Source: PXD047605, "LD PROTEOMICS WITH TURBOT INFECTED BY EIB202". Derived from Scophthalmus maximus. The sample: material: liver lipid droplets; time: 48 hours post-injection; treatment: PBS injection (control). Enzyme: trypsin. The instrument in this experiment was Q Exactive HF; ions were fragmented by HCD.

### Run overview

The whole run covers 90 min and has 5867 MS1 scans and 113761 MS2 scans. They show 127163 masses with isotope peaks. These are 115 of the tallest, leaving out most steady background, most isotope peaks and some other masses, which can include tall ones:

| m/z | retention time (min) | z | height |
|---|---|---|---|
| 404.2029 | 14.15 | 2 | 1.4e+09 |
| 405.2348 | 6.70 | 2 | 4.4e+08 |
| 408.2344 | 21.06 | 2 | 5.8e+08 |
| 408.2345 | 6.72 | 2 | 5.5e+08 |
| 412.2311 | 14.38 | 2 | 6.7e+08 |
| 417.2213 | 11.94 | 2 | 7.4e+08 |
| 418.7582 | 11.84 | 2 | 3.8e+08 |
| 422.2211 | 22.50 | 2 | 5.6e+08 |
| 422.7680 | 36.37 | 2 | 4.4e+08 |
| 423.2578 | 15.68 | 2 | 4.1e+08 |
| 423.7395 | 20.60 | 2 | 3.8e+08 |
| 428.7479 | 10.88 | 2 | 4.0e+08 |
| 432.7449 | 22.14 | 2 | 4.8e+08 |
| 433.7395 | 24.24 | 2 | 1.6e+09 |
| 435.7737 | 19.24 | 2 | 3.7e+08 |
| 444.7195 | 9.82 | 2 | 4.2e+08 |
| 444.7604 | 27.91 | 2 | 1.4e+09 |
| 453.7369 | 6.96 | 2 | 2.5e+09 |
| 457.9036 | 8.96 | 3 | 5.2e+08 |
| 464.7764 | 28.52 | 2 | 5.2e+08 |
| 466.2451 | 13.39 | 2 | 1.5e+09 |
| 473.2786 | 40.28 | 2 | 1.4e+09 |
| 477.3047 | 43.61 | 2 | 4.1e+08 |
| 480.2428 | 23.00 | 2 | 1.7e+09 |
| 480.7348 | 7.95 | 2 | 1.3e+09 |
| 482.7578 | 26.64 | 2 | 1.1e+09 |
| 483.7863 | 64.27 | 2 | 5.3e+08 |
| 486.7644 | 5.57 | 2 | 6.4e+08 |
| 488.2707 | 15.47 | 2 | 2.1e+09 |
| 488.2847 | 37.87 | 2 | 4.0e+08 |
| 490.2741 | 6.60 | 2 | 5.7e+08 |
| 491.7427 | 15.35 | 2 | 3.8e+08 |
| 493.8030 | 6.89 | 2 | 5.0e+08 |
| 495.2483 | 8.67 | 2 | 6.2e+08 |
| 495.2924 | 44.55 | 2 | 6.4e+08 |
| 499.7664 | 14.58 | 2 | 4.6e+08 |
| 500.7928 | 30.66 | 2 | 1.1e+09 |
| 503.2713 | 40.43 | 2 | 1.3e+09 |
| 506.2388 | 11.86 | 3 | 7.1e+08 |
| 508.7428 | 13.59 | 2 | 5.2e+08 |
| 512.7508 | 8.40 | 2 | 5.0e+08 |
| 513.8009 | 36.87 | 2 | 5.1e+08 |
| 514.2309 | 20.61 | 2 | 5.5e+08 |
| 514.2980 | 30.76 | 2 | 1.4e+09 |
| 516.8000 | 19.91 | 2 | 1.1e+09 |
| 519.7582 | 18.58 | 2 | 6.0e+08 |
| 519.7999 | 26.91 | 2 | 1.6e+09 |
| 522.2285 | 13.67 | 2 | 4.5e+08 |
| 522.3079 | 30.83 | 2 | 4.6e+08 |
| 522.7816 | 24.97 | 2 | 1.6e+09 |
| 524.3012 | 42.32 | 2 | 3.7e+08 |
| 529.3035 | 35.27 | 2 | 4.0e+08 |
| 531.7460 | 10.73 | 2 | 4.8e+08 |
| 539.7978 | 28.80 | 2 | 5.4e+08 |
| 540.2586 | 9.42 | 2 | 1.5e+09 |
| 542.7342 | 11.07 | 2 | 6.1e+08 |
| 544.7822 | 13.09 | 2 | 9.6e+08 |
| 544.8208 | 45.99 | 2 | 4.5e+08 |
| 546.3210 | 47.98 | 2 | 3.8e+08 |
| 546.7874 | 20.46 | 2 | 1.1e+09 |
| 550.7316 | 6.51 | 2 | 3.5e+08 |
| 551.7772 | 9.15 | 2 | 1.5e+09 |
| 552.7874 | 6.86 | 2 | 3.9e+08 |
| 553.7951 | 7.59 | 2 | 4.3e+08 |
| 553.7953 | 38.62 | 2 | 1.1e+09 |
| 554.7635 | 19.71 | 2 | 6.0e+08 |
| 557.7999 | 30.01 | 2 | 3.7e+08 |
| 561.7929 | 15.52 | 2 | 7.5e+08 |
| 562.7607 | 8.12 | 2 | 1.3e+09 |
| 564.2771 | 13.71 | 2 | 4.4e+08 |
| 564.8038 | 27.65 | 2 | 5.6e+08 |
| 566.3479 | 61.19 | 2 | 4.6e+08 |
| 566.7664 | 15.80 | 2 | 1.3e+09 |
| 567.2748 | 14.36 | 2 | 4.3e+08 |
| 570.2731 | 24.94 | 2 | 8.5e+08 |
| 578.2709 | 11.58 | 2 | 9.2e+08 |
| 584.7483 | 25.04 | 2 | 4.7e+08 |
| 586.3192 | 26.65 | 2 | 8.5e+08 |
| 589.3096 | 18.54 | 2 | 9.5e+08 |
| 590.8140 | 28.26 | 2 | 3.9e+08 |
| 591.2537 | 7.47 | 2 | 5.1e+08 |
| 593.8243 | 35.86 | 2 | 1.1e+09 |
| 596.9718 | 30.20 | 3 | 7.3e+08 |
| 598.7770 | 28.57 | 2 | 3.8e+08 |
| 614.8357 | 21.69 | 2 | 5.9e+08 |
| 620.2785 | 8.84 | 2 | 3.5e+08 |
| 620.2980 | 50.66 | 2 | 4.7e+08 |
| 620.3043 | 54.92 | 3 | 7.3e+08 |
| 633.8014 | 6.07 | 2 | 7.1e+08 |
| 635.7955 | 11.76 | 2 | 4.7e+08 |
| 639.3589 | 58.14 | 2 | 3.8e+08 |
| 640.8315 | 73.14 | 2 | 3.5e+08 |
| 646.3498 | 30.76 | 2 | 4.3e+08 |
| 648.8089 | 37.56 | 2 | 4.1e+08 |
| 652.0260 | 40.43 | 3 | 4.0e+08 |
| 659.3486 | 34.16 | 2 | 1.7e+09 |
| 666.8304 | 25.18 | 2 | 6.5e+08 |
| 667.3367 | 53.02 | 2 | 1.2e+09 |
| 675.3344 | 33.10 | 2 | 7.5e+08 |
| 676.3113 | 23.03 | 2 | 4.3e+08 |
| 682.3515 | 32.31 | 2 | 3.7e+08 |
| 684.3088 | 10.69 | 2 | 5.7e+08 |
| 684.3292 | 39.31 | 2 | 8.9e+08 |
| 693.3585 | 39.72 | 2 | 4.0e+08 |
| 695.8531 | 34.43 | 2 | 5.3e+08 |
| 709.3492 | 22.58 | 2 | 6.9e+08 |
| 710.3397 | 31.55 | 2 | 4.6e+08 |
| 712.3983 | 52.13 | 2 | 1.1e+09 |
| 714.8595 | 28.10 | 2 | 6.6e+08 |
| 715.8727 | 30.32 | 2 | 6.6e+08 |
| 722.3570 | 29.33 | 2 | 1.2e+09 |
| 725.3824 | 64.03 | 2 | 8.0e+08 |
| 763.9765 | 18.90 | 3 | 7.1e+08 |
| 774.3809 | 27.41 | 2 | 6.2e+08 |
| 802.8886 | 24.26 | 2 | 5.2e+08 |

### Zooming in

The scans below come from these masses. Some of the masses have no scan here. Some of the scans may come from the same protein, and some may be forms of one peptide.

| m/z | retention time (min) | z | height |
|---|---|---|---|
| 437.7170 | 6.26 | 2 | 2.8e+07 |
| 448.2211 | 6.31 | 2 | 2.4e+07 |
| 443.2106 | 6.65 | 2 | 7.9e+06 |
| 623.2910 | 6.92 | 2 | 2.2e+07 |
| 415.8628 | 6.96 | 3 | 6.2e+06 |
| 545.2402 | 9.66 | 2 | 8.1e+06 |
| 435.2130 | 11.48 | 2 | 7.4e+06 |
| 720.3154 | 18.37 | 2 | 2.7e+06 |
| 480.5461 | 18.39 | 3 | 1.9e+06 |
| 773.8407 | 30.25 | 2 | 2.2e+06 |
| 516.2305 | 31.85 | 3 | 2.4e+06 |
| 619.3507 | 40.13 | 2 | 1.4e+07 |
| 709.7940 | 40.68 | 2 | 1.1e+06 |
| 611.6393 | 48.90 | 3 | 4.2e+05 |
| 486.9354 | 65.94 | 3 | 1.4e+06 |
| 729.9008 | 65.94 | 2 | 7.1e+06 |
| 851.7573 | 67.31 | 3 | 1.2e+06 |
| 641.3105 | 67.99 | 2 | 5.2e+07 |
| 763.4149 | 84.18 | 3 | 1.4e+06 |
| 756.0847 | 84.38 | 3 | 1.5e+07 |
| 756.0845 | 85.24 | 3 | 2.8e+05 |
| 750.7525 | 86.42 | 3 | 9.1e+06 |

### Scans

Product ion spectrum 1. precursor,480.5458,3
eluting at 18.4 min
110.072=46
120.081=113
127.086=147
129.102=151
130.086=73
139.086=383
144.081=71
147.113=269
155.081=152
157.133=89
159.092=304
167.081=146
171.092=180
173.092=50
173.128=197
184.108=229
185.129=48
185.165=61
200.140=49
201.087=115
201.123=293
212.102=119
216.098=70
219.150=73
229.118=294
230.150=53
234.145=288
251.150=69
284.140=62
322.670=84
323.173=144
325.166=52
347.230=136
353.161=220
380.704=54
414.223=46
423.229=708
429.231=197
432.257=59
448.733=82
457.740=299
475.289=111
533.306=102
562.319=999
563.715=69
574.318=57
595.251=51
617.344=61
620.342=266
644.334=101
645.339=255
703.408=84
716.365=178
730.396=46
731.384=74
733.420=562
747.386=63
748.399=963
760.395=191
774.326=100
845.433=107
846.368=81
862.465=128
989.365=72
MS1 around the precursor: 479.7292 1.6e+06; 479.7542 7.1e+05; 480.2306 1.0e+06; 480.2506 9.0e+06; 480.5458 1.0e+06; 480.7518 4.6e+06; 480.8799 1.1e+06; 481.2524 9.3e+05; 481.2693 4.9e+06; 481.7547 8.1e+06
Possible identities:
  SLLHC(cam)FSC(cam)C(cam)GAK: 0.90
Peak annotations: 110.072 [H immonium] | 120.081 [F immonium] | 129.102 [y1-H2O] | 130.086 [y1-NH3] | 147.113 [y1] | 173.128 [a2] | 200.140 [y2-H2O] | 201.123 [b2] | 563.715 [y9++] | 989.365 [y8]
Probably co-isolated: VELSTGLSR (2+), giving 229.118 [b2] | 432.257 [y4] | 533.306 [y5] | 733.420 [y7] | 862.465 [y8]

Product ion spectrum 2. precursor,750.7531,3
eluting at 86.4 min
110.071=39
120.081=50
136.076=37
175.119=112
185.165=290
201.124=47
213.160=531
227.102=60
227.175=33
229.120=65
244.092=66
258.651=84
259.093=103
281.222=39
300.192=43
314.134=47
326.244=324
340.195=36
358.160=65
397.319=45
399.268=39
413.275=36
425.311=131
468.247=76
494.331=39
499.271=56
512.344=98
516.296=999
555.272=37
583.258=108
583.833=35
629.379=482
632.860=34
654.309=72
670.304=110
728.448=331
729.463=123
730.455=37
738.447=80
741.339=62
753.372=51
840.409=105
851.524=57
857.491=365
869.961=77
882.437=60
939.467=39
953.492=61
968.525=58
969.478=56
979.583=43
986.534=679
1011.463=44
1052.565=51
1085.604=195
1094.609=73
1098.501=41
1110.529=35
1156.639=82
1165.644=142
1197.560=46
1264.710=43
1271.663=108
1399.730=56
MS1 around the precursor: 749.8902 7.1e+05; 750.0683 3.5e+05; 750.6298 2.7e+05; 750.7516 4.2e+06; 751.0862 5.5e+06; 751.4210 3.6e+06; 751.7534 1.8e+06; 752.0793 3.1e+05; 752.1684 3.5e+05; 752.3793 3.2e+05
Possible identities:
  VLIVSPELQDAVEEVLPMLR: 0.99
Peak annotations: 175.119 [y1] | 185.165 [a2] | 201.124 [VE-CO internal] | 213.160 [b2] | 227.102 [PE internal] | 227.175 [LI internal] | 229.120 [VE internal] | 244.092 [QD internal] | 258.651 [y4++] | 259.093 [EE internal] | 300.192 [IVS internal] | 314.134 [SPE internal] | 326.244 [b3] | 358.160 [VEE internal] | 397.319 [a4] | 413.275 [LIVS internal] | 425.311 [b4] | 468.247 [PELQ internal] | 494.331 [b5-H2O] | 499.271 [y4-NH3] | 512.344 [b5] | 516.296 [y4] | 629.379 [y5] | 654.309 [PELQDA internal] | 728.448 [y6] | 851.524 [b8] | 857.491 [y7] | 869.961 [y15++] | 968.525 [y8-H2O] | 979.583 [b9] | 986.534 [y8] | 1085.604 [y9] | 1094.609 [b10] | 1156.639 [y10] | 1165.644 [b11] | 1264.710 [b12] | 1271.663 [y11] | 1399.730 [y12]

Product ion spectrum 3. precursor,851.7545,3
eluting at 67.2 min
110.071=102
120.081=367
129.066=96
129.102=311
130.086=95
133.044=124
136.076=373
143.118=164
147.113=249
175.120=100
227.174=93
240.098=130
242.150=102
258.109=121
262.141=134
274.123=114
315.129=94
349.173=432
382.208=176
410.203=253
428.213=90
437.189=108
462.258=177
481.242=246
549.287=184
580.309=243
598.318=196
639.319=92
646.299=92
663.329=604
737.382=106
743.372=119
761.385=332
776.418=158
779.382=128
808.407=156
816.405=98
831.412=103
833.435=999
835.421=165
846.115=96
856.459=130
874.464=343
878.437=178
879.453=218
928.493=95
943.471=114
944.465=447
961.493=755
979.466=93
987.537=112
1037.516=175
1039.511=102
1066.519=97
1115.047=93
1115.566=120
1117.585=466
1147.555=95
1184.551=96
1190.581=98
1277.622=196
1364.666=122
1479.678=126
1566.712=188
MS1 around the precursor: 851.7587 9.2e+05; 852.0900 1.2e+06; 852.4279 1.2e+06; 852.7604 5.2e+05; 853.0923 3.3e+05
Possible identities:
  EQGIAVYILSDSC(cam)GVQGINSLSDK: 0.99
Peak annotations: 129.102 [y1-H2O] | 130.086 [y1-NH3] | 133.044 [C(cam) immonium] | 136.076 [Y immonium] | 147.113 [y1] | 227.174 [IL internal] | 240.098 [b2-H2O] | 242.150 [GIA internal] | 258.109 [b2] | 262.141 [y2] | 315.129 [b3] | 349.173 [y3] | 410.203 [b4-H2O] | 428.213 [b4] | 462.258 [y4] | 549.287 [y5] | 580.309 [b6-H2O] | 598.318 [b6] | 639.319 [y12++] | 646.299 [y6-NH3] | 663.329 [y6] | 743.372 [b7-H2O] | 761.385 [b7] | 776.418 [y7] | 816.405 [y8-NH3] | 833.435 [y8] | 856.459 [b8-H2O] | 874.464 [b8] | 943.471 [y9-H2O] | 944.465 [y9-NH3] | 961.493 [y9] | 987.537 [b9] | 1117.585 [y11] | 1277.622 [y12] | 1364.666 [y13] | 1479.678 [y14] | 1566.712 [y15]

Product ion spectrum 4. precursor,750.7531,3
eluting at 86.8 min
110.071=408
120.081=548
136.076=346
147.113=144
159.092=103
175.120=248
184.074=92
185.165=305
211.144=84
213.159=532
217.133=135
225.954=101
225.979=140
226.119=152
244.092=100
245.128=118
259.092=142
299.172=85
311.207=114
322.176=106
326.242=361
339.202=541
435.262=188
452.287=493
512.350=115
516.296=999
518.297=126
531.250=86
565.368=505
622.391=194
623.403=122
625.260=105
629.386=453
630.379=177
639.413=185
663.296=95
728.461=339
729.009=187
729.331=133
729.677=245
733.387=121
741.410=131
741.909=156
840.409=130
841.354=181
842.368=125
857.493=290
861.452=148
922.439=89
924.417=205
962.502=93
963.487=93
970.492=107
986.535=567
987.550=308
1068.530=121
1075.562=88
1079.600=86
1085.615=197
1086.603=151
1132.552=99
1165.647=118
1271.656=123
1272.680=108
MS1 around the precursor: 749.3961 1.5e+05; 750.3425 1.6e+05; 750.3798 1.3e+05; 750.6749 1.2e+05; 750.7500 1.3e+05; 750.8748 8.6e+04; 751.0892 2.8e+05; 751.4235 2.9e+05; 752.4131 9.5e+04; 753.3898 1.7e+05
The same precursor as scan 2 and at about the same time. Shared peaks include that scan's y1, y4, y5, y6, y7, y8, y9 and y11.
Possible identities:
  VLIVSPELQDAVEEVLPMLR: 0.99
Peak annotations: 175.120 [y1] | 185.165 [a2] | 213.159 [b2] | 326.242 [b3] | 512.350 [b5] | 516.296 [y4] | 629.386 [y5] | 728.461 [y6] | 857.493 [y7] | 861.452 [y15-NH3++] | 986.535 [y8] | 1085.615 [y9] | 1165.647 [b11] | 1271.656 [y11]

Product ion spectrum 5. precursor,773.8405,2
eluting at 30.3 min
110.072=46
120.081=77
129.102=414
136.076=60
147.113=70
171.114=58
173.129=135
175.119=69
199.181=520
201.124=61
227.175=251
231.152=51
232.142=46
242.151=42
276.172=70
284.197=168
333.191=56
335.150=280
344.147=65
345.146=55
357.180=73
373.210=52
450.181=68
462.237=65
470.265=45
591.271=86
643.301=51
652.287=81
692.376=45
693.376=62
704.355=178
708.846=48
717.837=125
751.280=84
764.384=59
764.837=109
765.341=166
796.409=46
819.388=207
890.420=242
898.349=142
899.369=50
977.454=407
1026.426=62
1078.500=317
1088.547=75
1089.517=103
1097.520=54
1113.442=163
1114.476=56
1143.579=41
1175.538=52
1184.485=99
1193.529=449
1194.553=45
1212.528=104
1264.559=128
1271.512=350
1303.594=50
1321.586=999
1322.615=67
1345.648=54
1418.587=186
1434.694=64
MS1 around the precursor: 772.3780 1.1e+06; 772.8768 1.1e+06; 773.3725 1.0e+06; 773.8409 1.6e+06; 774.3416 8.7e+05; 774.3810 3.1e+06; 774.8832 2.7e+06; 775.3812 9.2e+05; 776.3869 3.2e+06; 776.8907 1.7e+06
Possible identities:
  KFSASQFWDDC(cam)R: 0.99
Peak annotations: 120.081 [F immonium] | 175.119 [y1] | 276.172 [b2] | 335.150 [y2] | 450.181 [y3] | 751.280 [y5] | 764.837 [prec-H2O++] | 765.341 [prec-NH3++] | 796.409 [b7] | 898.349 [y6] | 1026.426 [y7] | 1097.520 [b9] | 1113.442 [y8] | 1184.485 [y9] | 1212.528 [b10] | 1271.512 [y10] | 1418.587 [y11]
Probably co-isolated: ILGADTSADLEETGR (2+), giving 227.175 [b2] | 232.142 [y2] | 284.197 [b3] | 333.191 [y3] | 470.265 [b5] | 704.355 [y6] | 819.388 [y7] | 890.420 [y8] | 977.454 [y9] | 1078.500 [y10] | 1193.529 [y11] | 1321.586 [y13]

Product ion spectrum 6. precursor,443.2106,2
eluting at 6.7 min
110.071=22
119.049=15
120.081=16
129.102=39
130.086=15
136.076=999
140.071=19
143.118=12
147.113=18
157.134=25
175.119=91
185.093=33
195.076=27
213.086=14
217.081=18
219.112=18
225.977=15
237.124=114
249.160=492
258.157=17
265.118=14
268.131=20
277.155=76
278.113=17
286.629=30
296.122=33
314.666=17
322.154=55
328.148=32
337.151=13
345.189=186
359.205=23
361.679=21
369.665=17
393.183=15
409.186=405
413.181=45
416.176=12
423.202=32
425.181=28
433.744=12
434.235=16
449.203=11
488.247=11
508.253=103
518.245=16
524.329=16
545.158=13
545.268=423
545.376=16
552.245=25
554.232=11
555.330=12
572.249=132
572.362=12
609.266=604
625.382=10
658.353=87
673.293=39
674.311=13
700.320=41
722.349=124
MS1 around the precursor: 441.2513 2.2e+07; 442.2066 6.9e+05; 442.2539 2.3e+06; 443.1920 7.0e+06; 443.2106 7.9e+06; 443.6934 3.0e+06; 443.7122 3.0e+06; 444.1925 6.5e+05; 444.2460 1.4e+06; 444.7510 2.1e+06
Possible identities:
  YIGETM(ox)R: 0.65
  YLGETM(ox)R: 0.30
Peak annotations for the first candidate: 136.076 [Y immonium] | 175.119 [y1] | 249.160 [a2] | 258.157 [y2-CH4SO] | 277.155 [b2] | 322.154 [y2] | 359.205 [y3-CH4SO] | 361.679 [y6++] | 423.202 [y3] | 488.247 [y4-CH4SO] | 545.268 [y5-CH4SO] | 552.245 [y4] | 609.266 [y5] | 658.353 [y6-CH4SO] | 722.349 [y6]

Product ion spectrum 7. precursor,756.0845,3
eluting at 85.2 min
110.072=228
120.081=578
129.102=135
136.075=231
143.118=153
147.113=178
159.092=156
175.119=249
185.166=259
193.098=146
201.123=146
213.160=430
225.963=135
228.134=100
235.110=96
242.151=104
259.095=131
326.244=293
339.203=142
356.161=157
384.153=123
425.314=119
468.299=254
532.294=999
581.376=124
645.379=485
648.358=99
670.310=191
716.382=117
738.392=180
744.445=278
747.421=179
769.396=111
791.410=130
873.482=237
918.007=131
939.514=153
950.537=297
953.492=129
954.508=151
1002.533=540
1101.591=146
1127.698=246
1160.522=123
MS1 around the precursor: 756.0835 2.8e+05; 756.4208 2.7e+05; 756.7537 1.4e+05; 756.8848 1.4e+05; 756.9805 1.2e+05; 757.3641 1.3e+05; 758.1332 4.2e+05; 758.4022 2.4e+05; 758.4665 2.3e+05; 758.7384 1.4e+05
Relative to scan 2, the neutral mass is about 15.99 Da heavier. Shared peaks include scan 2's b2, b3, b4 and y1. Shifted by that mass: scan 2's y4 to 532.294, y5 to 645.379, y6 to 744.445, y7 to 873.482, y8 to 1002.533.
Possible identities:
  VLIVSPELQDAVEEVLPM(ox)LR: 0.99
Peak annotations: 175.119 [y1] | 185.166 [a2] | 213.160 [b2] | 242.151 [LQ internal] | 259.095 [EE internal] | 326.244 [b3] | 425.314 [b4] | 532.294 [y4] | 581.376 [y5-CH4SO] | 645.379 [y5] | 744.445 [y6] | 873.482 [y7] | 1002.533 [y8] | 1101.591 [y9]

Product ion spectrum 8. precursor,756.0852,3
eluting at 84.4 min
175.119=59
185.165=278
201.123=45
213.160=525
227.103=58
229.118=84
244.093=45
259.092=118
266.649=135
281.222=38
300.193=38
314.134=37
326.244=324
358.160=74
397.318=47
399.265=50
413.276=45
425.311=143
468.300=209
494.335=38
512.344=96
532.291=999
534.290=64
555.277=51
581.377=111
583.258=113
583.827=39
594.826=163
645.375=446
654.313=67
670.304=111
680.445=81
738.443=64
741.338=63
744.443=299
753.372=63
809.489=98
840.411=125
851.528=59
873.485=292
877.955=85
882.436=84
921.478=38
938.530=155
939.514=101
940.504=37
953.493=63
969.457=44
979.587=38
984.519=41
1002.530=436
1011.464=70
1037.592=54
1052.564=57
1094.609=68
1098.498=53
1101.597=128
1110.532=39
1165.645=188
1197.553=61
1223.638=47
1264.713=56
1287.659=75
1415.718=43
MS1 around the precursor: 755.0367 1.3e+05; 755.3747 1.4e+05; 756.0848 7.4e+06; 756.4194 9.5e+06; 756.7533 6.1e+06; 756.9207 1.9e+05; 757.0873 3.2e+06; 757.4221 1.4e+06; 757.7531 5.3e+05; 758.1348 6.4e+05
The same precursor as scan 7. The peaks in common include that scan's b4, y1, y4, y5, y6, y7, y8 and y9.
Possible identities:
  VLIVSPELQDAVEEVLPM(ox)LR: 0.99
Peak annotations: 175.119 [y1] | 185.165 [a2] | 201.123 [VE-CO internal] | 213.160 [b2] | 227.103 [PE internal] | 229.118 [VE internal] | 244.093 [QD internal] | 259.092 [EE internal] | 266.649 [y4++] | 300.193 [IVS internal] | 314.134 [SPE internal] | 326.244 [b3] | 358.160 [VEE internal] | 397.318 [a4] | 413.276 [LIVS internal] | 425.311 [b4] | 494.335 [b5-H2O] | 512.344 [b5] | 532.291 [y4] | 581.377 [y5-CH4SO] | 645.375 [y5] | 654.313 [PELQDA internal] | 680.445 [y6-CH4SO] | 738.443 [b7] | 744.443 [y6] | 809.489 [y7-CH4SO] | 851.528 [b8] | 873.485 [y7] | 877.955 [y15++] | 921.478 [y16++] | 938.530 [y8-CH4SO] | 979.587 [b9] | 984.519 [y8-H2O] | 1002.530 [y8] | 1037.592 [y9-CH4SO] | 1094.609 [b10] | 1101.597 [y9] | 1165.645 [b11] | 1264.713 [b12] | 1287.659 [y11] | 1415.718 [y12]

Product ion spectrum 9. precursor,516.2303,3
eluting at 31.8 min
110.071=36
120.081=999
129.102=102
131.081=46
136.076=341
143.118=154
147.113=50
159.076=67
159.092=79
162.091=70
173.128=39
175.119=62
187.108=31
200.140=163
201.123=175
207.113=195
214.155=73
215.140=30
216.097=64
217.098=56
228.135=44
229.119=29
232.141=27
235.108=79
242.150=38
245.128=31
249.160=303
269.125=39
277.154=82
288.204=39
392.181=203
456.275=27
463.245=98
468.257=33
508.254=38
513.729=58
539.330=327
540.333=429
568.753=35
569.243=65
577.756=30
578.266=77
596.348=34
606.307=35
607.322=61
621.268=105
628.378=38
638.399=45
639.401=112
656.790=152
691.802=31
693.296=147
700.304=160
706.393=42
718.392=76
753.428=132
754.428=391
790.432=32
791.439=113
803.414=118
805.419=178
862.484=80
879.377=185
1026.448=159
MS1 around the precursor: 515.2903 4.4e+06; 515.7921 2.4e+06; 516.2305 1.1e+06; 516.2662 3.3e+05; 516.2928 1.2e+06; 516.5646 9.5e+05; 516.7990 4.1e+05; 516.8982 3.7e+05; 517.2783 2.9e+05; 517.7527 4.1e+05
Possible identities:
  FSASQFWDDC(cam)RK: 0.99
Peak annotations: 120.081 [F immonium] | 129.102 [y1-H2O] | 147.113 [y1] | 159.092 [W immonium] | 207.113 [a2] | 217.098 [b2-H2O] | 235.108 [b2] | 463.245 [y3] | 513.729 [y7++] | 568.753 [y8-H2O++] | 569.243 [y8-NH3++] | 577.756 [y8++] | 578.266 [y4] | 621.268 [y9++] | 656.790 [y10++] | 693.296 [y5] | 700.304 [y11++] | 879.377 [y6] | 1026.448 [y7]
Probably co-isolated: YIDVPAPVR (2+), giving 175.119 [y1] | 277.154 [b2] | 392.181 [b3] | 539.330 [y5] | 638.399 [y6] | 753.428 [y7]

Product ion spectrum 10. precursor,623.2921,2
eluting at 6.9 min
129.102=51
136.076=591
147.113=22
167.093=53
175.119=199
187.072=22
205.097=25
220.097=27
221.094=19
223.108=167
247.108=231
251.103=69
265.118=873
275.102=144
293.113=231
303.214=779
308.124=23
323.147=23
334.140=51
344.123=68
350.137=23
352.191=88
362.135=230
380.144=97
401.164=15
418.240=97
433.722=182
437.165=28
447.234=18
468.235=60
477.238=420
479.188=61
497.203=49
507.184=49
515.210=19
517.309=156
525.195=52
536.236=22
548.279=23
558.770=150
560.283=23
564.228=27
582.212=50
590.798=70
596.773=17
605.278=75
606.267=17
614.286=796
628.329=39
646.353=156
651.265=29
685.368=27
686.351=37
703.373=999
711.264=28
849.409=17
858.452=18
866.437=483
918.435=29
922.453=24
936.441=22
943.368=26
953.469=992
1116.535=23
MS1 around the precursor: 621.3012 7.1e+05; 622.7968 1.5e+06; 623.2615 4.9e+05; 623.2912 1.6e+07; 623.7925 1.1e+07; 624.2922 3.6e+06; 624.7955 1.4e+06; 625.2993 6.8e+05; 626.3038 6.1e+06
Possible identities:
  EYSYGEVDKR: 0.99
Peak annotations: 136.076 [Y immonium] | 175.119 [y1] | 187.072 [GE internal] | 221.094 [YG internal] | 223.108 [YS-CO internal] | 251.103 [YS internal] | 265.118 [a2] | 275.102 [b2-H2O] | 293.113 [b2] | 303.214 [y2] | 308.124 [SYG internal] | 350.137 [YGE internal] | 352.191 [y6++] | 362.135 [b3-H2O] | 380.144 [b3] | 401.164 [GEVD internal] | 418.240 [y3] | 433.722 [y7++] | 437.165 [SYGE internal] | 468.235 [y8-H2O++] | 477.238 [y8++] | 517.309 [y4] | 525.195 [b4-H2O] | 536.236 [b9++] | 558.770 [y9++] | 614.286 [prec-H2O++] | 646.353 [y5] | 685.368 [y6-H2O] | 686.351 [y6-NH3] | 703.373 [y6] | 711.264 [b6-H2O] | 849.409 [y7-NH3] | 866.437 [y7] | 936.441 [y8-NH3] | 943.368 [b8] | 953.469 [y8] | 1116.535 [y9]

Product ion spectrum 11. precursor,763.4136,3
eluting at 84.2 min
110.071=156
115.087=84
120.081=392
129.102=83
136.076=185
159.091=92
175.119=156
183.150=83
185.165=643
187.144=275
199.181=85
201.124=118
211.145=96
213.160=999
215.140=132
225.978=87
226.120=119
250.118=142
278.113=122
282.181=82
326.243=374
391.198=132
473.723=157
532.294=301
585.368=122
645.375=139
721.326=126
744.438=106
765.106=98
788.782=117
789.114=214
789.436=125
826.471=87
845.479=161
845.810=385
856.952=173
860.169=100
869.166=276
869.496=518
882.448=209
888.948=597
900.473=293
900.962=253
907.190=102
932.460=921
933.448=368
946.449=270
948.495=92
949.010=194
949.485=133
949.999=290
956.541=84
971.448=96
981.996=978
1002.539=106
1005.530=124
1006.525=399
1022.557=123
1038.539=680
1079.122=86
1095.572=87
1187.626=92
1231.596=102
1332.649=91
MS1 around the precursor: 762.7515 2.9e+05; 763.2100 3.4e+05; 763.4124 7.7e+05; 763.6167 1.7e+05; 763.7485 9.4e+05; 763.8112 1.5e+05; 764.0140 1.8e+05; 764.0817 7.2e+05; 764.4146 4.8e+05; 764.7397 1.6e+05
Against scan 8, the neutral mass is about 21.99 Da heavier. The peaks in common include scan 8's b2, b3, y1, y4, y5 and y6. Shifted by that mass, divided by the ion's charge: scan 8's b11 to 1187.626, y15++ to 888.948, y16++ to 932.460.
Possible identities:
  VLIVSPELQDAVEEVLPM(ox)LR plus a sodium ion in place of a proton (+21.982 Da), site not determined: 0.85
  something unlisted: 0.15
Peak annotations: 175.119 [y1] | 183.150 [LP-CO internal] | 185.165 [a2] | 211.145 [LP internal] | 213.160 [b2] | 326.243 [b3] | 532.294 [y4] | 645.375 [y5] | 744.438 [y6] | 888.948 [y15++] | 932.460 [y16++] | 949.999 [y17-CH4SO++] | 981.996 [y17++] | 1038.539 [y18++] | 1187.626 [b11]

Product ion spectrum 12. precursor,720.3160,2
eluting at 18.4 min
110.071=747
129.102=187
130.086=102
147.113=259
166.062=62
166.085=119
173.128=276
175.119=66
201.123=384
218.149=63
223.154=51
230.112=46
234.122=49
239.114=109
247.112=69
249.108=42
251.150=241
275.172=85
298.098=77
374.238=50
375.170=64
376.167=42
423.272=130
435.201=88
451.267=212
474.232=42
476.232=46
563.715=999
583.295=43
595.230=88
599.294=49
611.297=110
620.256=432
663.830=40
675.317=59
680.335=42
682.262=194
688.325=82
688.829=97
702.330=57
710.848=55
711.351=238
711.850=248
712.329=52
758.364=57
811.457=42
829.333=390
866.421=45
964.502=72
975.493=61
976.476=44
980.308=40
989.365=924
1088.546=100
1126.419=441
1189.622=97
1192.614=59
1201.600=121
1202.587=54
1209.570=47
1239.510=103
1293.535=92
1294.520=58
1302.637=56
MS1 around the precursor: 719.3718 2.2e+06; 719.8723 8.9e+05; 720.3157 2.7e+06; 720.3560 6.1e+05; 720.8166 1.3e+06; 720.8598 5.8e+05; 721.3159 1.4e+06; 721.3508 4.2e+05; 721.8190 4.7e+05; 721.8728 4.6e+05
The same neutral mass as scan 1, at another charge and at about the same time. The peaks in common include scan 1's b2, y1, y8 and y9++.
Possible identities:
  SLLHC(cam)FSC(cam)C(cam)GAK: 0.99
Peak annotations: 110.071 [H immonium] | 129.102 [y1-H2O] | 130.086 [y1-NH3] | 147.113 [y1] | 173.128 [a2] | 201.123 [b2] | 218.149 [y2] | 223.154 [LH-CO internal] | 251.150 [LH internal] | 275.172 [y3] | 298.098 [HC(cam) internal] | 423.272 [a4] | 435.201 [y4] | 451.267 [b4] | 563.715 [y9++] | 595.230 [y5] | 611.297 [b5] | 620.256 [y10++] | 682.262 [y6] | 758.364 [b6] | 829.333 [y7] | 989.365 [y8] | 1126.419 [y9] | 1239.510 [y10] | 1293.535 [b11]

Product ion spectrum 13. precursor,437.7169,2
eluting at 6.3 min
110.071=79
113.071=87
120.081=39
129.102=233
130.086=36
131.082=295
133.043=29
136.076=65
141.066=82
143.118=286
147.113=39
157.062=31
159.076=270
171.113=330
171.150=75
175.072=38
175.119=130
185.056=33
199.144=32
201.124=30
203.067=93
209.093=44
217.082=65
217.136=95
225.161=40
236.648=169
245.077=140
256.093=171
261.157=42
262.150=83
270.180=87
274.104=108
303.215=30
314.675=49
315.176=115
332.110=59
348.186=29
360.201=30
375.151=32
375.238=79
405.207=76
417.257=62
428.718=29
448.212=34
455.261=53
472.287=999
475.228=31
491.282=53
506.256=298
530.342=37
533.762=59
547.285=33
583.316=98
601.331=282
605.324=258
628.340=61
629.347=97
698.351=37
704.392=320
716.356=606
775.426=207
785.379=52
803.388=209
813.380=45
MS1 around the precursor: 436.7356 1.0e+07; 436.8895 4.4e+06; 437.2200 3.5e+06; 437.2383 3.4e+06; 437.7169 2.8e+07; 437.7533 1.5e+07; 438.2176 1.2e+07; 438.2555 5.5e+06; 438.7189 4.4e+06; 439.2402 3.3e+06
Possible identities:
  ASDEPLSR: 0.99
Peak annotations: 131.082 [a2] | 141.066 [b2-H2O] | 159.076 [b2] | 175.072 [SD-CO internal] | 175.119 [y1] | 185.056 [SD-H2O internal] | 201.124 [LS internal] | 203.067 [SD internal] | 217.082 [DE-CO internal] | 236.648 [y4++] | 245.077 [DE internal] | 256.093 [b3-H2O] | 262.150 [y2] | 274.104 [b3] | 332.110 [SDE internal] | 375.238 [y3] | 455.261 [y4-NH3] | 472.287 [y4] | 583.316 [y5-H2O] | 601.331 [y5] | 698.351 [y6-H2O] | 716.356 [y6] | 785.379 [y7-H2O] | 803.388 [y7]
Probably co-isolated: VAVVTGSNK (2+), giving 147.113 [y1] | 171.113 [b2] | 261.157 [y2] | 270.180 [b3] | 348.186 [y3] | 405.207 [y4] | 506.256 [y5] | 605.324 [y6] | 704.392 [y7] | 775.426 [y8]

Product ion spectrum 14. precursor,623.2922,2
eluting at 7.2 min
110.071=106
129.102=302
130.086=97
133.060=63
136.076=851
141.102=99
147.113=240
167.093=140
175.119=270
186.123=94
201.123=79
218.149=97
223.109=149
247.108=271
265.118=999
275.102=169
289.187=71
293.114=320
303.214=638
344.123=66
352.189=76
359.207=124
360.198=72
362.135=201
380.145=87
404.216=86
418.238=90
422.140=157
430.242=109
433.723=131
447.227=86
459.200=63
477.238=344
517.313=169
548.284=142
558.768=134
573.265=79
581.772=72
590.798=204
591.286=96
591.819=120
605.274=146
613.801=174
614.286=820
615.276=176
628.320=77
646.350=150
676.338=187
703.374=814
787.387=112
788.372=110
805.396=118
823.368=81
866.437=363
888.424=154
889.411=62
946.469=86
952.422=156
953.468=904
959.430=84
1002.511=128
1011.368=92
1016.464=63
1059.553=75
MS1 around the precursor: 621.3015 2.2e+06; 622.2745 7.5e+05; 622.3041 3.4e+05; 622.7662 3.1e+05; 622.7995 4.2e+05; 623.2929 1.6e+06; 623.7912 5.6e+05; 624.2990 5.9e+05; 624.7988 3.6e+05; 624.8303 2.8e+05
Same precursor as scan 10 and at about the same time. Recurring here: that scan's y5, y6, y6++, y7, y7++, y8, y8++ and y9++.
Possible identities:
  EYSYGEVDKR: 0.99
Peak annotations: 136.076 [Y immonium] | 175.119 [y1] | 265.118 [a2] | 275.102 [b2-H2O] | 293.114 [b2] | 303.214 [y2] | 352.189 [y6++] | 362.135 [b3-H2O] | 380.145 [b3] | 418.238 [y3] | 433.723 [y7++] | 477.238 [y8++] | 517.313 [y4] | 558.768 [y9++] | 614.286 [prec-H2O++] | 646.350 [y5] | 703.374 [y6] | 866.437 [y7] | 953.468 [y8]

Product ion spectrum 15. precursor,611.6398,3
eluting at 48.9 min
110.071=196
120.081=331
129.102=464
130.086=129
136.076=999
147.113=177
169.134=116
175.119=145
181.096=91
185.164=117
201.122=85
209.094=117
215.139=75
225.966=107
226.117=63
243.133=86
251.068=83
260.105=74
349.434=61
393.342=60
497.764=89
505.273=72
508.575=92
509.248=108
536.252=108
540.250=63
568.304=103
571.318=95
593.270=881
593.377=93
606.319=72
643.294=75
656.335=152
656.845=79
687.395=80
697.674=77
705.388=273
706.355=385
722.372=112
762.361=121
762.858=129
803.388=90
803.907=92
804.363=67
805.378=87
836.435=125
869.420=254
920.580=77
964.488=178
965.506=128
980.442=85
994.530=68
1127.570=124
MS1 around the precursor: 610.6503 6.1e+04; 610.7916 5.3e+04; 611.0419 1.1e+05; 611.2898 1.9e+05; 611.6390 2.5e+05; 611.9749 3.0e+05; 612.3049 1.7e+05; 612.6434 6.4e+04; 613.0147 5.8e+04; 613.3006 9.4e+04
Possible identities:
  KYNVTVMQYIGETMR: 0.99
Peak annotations: 136.076 [Y immonium] | 175.119 [y1] | 201.122 [VT internal] | 260.105 [MQ internal] | 505.273 [b4] | 536.252 [y4] | 593.270 [y5] | 606.319 [b5] | 687.395 [b6-H2O] | 705.388 [b6] | 706.355 [y6] | 762.361 [y13-H2O++] | 762.858 [y13-NH3++] | 836.435 [b7] | 869.420 [y7] | 964.488 [b8] | 980.442 [y8-NH3] | 1127.570 [b9]

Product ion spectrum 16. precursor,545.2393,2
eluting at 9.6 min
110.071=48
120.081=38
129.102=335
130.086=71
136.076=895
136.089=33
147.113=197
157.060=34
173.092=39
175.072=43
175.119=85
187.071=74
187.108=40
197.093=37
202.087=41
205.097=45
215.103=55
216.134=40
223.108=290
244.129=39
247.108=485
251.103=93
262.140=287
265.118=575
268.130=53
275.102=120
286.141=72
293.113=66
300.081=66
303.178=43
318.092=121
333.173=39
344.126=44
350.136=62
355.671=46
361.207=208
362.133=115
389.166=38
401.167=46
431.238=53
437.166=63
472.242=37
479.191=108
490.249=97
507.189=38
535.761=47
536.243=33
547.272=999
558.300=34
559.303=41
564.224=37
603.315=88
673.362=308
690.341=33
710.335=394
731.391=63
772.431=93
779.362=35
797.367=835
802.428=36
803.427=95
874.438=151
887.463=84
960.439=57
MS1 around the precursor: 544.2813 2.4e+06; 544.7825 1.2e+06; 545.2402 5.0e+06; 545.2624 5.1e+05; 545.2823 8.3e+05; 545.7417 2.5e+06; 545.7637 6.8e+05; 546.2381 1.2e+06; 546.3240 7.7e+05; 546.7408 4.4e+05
Against scan 10, the neutral mass is about 156.11 Da lighter. Shared peaks include that scan's b2. Shifted by that mass: that scan's y2 to 147.113 (y1 here), y3 to 262.140 (y2 here), y4 to 361.207 (y3 here), y5 to 490.249 (y4 here), y6 to 547.272 (y5 here).
Possible identities:
  EYSYGEVDK: 0.99
Peak annotations: 129.102 [y1-H2O] | 130.086 [y1-NH3] | 136.076 [Y immonium] | 147.113 [y1] | 187.071 [GE internal] | 187.108 [VD-CO internal] | 215.103 [VD internal] | 223.108 [YS-CO internal] | 244.129 [y2-H2O] | 251.103 [YS internal] | 262.140 [y2] | 265.118 [a2] | 268.130 [GEV-H2O internal] | 275.102 [b2-H2O] | 286.141 [GEV internal] | 293.113 [b2] | 350.136 [YGE internal] | 355.671 [y6++] | 361.207 [y3] | 362.133 [b3-H2O] | 401.167 [GEVD internal] | 437.166 [SYGE internal] | 472.242 [y4-H2O] | 490.249 [y4] | 547.272 [y5] | 710.335 [y6] | 779.362 [y7-H2O] | 797.367 [y7] | 960.439 [y8]

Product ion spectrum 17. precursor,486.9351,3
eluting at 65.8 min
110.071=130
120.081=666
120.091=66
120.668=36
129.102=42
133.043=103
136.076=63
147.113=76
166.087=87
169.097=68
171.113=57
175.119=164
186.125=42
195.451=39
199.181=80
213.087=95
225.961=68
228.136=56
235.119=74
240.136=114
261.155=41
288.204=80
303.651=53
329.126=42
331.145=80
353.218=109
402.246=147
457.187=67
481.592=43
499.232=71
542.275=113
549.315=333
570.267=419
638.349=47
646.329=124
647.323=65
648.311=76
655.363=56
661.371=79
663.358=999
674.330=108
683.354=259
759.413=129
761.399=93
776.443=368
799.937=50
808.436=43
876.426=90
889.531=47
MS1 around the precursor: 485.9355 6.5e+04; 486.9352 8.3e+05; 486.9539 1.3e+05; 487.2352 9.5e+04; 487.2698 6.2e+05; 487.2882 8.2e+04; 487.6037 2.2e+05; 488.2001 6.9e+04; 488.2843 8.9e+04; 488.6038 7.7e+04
Possible identities:
  LGC(cam)PAALLNFNIR: 0.99
Peak annotations: 120.081 [F immonium] | 133.043 [C(cam) immonium] | 169.097 [PA internal] | 171.113 [b2] | 175.119 [y1] | 228.136 [LN internal] | 240.136 [PAA internal] | 288.204 [y2] | 329.126 [C(cam)PA internal] | 331.145 [b3] | 353.218 [PAAL internal] | 402.246 [y3] | 499.232 [b5] | 542.275 [a6] | 549.315 [y4] | 570.267 [b6] | 646.329 [y5-NH3] | 655.363 [a7] | 663.358 [y5] | 683.354 [b7] | 759.413 [y6-NH3] | 776.443 [y6] | 889.531 [y7]

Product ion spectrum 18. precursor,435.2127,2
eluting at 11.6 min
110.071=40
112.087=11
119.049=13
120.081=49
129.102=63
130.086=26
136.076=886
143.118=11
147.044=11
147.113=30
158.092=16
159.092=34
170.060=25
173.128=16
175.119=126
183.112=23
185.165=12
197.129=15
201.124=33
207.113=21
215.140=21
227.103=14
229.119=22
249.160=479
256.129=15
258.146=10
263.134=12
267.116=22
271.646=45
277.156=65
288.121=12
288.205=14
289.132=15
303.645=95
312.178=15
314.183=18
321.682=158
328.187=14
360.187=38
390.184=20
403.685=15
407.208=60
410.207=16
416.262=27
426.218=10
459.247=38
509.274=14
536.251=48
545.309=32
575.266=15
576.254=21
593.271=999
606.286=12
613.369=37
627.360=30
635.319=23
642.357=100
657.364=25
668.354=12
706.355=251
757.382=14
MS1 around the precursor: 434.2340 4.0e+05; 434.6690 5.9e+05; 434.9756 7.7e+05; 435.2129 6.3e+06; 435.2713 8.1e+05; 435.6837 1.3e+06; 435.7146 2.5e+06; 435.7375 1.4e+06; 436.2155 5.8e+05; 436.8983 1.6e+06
Against scan 15, the neutral mass is about 963.49 Da lighter. The peaks in common include scan 15's y1, y4, y5 and y6.
Possible identities:
  YIGETMR: 0.65
  YLGETMR: 0.30
Peak annotations for the first candidate: 112.087 [R-NH3 immonium] | 136.076 [Y immonium] | 158.092 [y1-NH3] | 175.119 [y1] | 249.160 [a2] | 277.156 [b2] | 288.121 [GET internal] | 289.132 [y2-NH3] | 390.184 [y3-NH3] | 407.208 [y3] | 536.251 [y4] | 575.266 [y5-H2O] | 593.271 [y5] | 706.355 [y6]

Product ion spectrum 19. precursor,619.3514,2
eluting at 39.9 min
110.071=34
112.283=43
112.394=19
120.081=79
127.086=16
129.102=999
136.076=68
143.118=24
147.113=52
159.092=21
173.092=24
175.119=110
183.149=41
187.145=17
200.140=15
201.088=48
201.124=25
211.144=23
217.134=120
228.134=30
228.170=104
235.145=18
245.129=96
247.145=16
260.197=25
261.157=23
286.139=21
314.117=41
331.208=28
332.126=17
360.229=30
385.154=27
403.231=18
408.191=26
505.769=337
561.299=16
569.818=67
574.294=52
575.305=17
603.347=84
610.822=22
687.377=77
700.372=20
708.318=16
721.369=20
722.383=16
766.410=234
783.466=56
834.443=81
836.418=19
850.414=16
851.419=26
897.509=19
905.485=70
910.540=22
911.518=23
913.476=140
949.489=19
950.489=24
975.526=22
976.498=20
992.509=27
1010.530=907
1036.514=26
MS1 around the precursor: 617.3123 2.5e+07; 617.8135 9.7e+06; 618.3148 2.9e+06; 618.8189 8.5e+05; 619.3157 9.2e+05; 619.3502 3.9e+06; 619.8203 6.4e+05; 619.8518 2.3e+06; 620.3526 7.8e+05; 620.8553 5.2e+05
Possible identities:
  VKPFYSLLDR: 0.99
Peak annotations: 120.081 [F immonium] | 136.076 [Y immonium] | 175.119 [y1] | 201.124 [SL internal] | 211.144 [b2-NH3] | 217.134 [PF-CO internal] | 228.170 [b2] | 245.129 [PF internal] | 403.231 [y3] | 408.191 [PFY internal] | 505.769 [y8++] | 561.299 [y9-NH3++] | 569.818 [y9++] | 603.347 [y5] | 722.383 [b6] | 766.410 [y6] | 913.476 [y7] | 992.509 [y8-H2O] | 1010.530 [y8]

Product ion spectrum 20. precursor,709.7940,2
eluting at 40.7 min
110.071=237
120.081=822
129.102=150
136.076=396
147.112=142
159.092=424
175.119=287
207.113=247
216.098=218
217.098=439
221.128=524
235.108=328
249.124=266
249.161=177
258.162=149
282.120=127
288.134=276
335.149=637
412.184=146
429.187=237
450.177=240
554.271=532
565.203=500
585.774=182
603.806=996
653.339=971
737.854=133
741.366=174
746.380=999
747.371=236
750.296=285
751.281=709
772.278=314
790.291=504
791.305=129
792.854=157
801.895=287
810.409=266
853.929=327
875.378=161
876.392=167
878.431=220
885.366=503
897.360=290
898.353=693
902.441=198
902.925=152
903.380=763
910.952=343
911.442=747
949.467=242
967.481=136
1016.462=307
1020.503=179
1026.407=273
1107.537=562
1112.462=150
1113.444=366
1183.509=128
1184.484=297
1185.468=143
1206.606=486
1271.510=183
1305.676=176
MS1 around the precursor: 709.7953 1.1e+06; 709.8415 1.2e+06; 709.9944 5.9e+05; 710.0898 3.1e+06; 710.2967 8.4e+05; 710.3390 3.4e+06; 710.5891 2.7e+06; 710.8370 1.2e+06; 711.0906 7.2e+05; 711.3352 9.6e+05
Relative to scan 5, the neutral mass is about 128.09 Da lighter. Recurring here: that scan's y2, y3, y5, y6, y7, y8, y9 and y10.
Possible identities:
  FSASQFWDDC(cam)R: 0.99
Peak annotations: 120.081 [F immonium] | 159.092 [W immonium] | 175.119 [y1] | 207.113 [a2] | 217.098 [b2-H2O] | 235.108 [b2] | 288.134 [b3-H2O] | 335.149 [y2] | 450.177 [y3] | 565.203 [y4] | 751.281 [y5] | 898.353 [y6] | 1026.407 [y7] | 1113.444 [y8] | 1184.484 [y9] | 1271.510 [y10]

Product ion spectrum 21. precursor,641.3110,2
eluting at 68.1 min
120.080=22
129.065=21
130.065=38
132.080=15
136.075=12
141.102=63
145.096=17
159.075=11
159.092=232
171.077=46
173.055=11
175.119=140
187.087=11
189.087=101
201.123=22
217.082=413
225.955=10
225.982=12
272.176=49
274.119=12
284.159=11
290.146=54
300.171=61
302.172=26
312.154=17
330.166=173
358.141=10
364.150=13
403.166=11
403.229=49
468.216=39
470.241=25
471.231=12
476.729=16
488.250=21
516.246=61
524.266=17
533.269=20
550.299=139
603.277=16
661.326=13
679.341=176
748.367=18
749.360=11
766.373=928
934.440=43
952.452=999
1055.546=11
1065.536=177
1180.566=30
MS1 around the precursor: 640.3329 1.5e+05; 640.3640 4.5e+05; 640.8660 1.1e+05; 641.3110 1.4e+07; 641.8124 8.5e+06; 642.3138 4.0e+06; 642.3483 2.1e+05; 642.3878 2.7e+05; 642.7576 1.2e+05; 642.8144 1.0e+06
Possible identities:
  TDIWSEFLDR: 0.99
Peak annotations: 120.080 [F immonium] | 159.092 [W immonium] | 175.119 [y1] | 189.087 [a2] | 217.082 [b2] | 272.176 [IW-CO internal] | 274.119 [WS internal] | 290.146 [y2] | 300.171 [IW internal] | 302.172 [a3] | 312.154 [b3-H2O] | 330.166 [b3] | 364.150 [SEF internal] | 403.229 [y3] | 468.216 [y7-NH3++] | 476.729 [y7++] | 488.250 [a4] | 516.246 [b4] | 524.266 [y8-H2O++] | 533.269 [y8++] | 550.299 [y4] | 603.277 [b5] | 661.326 [y5-H2O] | 679.341 [y5] | 748.367 [y6-H2O] | 766.373 [y6] | 934.440 [y7-H2O] | 952.452 [y7] | 1065.536 [y8] | 1180.566 [y9]

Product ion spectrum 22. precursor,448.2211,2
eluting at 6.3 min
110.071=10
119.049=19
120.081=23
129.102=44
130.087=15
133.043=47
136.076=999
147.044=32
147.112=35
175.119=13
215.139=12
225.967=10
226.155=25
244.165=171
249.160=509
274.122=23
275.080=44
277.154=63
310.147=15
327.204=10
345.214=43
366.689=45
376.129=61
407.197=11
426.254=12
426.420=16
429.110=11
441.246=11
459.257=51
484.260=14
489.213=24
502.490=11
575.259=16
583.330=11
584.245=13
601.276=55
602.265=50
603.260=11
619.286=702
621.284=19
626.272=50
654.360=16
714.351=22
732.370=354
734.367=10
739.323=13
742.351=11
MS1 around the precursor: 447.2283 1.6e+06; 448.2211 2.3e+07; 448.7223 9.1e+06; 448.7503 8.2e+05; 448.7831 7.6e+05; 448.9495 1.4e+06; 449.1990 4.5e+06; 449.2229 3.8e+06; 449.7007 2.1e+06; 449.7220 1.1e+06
Possible identities:
  YLC(cam)NTPK: 0.99
Peak annotations: 129.102 [y1-H2O] | 130.087 [y1-NH3] | 133.043 [C(cam) immonium] | 136.076 [Y immonium] | 147.112 [y1] | 226.155 [y2-H2O] | 244.165 [y2] | 249.160 [a2] | 274.122 [LC(cam) internal] | 275.080 [C(cam)N internal] | 277.154 [b2] | 310.147 [y5++] | 327.204 [y3-H2O] | 345.214 [y3] | 366.689 [y6++] | 376.129 [C(cam)NT internal] | 441.246 [y4-H2O] | 459.257 [y4] | 489.213 [LC(cam)NT internal] | 601.276 [y5-H2O] | 602.265 [y5-NH3] | 619.286 [y5] | 732.370 [y6]

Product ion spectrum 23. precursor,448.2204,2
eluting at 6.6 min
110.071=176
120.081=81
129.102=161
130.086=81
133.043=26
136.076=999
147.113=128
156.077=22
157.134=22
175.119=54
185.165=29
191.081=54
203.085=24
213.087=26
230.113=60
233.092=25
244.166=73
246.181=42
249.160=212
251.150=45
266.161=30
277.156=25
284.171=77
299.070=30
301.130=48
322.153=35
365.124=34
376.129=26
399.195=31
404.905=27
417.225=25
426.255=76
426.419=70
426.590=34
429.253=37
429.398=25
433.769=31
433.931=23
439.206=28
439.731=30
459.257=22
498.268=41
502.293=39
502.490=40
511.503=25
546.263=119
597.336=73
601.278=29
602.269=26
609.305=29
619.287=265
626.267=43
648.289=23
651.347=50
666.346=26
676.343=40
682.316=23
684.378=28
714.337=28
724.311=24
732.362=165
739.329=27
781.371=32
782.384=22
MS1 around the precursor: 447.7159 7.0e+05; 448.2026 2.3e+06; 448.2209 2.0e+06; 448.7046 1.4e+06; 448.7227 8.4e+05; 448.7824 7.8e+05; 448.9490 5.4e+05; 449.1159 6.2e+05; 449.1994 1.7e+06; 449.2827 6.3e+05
The same precursor as scan 22 and at about the same time. Recurring here: that scan's b2, y1, y2, y4 and y5.
Possible identities:
  YLC(cam)NTPK: 0.98
Peak annotations: 129.102 [y1-H2O] | 130.086 [y1-NH3] | 133.043 [C(cam) immonium] | 136.076 [Y immonium] | 147.113 [y1] | 244.166 [y2] | 249.160 [a2] | 277.156 [b2] | 376.129 [C(cam)NT internal] | 459.257 [y4] | 601.278 [y5-H2O] | 619.287 [y5]

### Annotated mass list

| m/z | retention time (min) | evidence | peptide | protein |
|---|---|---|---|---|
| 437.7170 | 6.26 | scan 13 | ASDEPLSR | long-chain-fatty-acid--CoA ligase (A0A8D3CS82) |
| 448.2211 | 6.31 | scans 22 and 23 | YLC(cam)NTPK | long-chain-fatty-acid--CoA ligase (A0A8D3CS82) |
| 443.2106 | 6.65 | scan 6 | YIGETM(ox)R (I or L uncertain) | long-chain-fatty-acid--CoA ligase (A0A8D3CS82) |
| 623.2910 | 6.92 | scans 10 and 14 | EYSYGEVDKR | long-chain-fatty-acid--CoA ligase (A0A8D3CS82) |
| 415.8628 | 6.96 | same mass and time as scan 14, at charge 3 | EYSYGEVDKR | long-chain-fatty-acid--CoA ligase (A0A8D3CS82) |
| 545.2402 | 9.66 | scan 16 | EYSYGEVDK | long-chain-fatty-acid--CoA ligase (A0A8D3CS82) |
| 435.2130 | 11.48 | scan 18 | YIGETMR (I or L uncertain) | long-chain-fatty-acid--CoA ligase (A0A8D3CS82) |
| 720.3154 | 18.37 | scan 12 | SLLHC(cam)FSC(cam)C(cam)GAK | long-chain-fatty-acid--CoA ligase (A0A8D3CS82) |
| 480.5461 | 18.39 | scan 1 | SLLHC(cam)FSC(cam)C(cam)GAK | long-chain-fatty-acid--CoA ligase (A0A8D3CS82) |
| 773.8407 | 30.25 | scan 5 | KFSASQFWDDC(cam)R | long-chain-fatty-acid--CoA ligase (A0A8D3CS82) |
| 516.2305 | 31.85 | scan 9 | FSASQFWDDC(cam)RK | long-chain-fatty-acid--CoA ligase (A0A8D3CS82) |
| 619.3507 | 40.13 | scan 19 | VKPFYSLLDR | long-chain-fatty-acid--CoA ligase (A0A8D3CS82) |
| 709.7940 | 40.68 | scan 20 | FSASQFWDDC(cam)R | long-chain-fatty-acid--CoA ligase (A0A8D3CS82) |
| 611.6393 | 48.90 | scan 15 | KYNVTVMQYIGETMR | long-chain-fatty-acid--CoA ligase (A0A8D3CS82) |
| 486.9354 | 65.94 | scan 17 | LGC(cam)PAALLNFNIR | long-chain-fatty-acid--CoA ligase (A0A8D3CS82) |
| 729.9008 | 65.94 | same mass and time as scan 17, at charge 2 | LGC(cam)PAALLNFNIR | long-chain-fatty-acid--CoA ligase (A0A8D3CS82) |
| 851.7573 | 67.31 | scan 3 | EQGIAVYILSDSC(cam)GVQGINSLSDK | long-chain-fatty-acid--CoA ligase (A0A8D3CS82) |
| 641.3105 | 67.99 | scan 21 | TDIWSEFLDR | long-chain-fatty-acid--CoA ligase (A0A8D3CS82) |
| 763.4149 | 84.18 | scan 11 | VLIVSPELQDAVEEVLPM(ox)LR with a sodium ion in place of a proton (+21.982 Da); the site is not settled | long-chain-fatty-acid--CoA ligase (A0A8D3CS82) |
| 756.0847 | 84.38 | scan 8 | VLIVSPELQDAVEEVLPM(ox)LR | long-chain-fatty-acid--CoA ligase (A0A8D3CS82) |
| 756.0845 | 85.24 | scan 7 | VLIVSPELQDAVEEVLPM(ox)LR | long-chain-fatty-acid--CoA ligase (A0A8D3CS82) |
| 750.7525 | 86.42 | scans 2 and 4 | VLIVSPELQDAVEEVLPMLR | long-chain-fatty-acid--CoA ligase (A0A8D3CS82) |

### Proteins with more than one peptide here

- Scans 1, 2, 3, 4, 5, 6, 7, 8, 9, 10, 11, 12, 13, 14, 15, 16, 17, 18, 19, 20, 21, 22 and 23: 15 peptides of long-chain-fatty-acid--CoA ligase (zgc:101540, A0A8D3CS82). These scans cover residues 151-160, 180-189, 229-241, 244-299, 303-310, 393-426 and 445-454 of its 722 residues.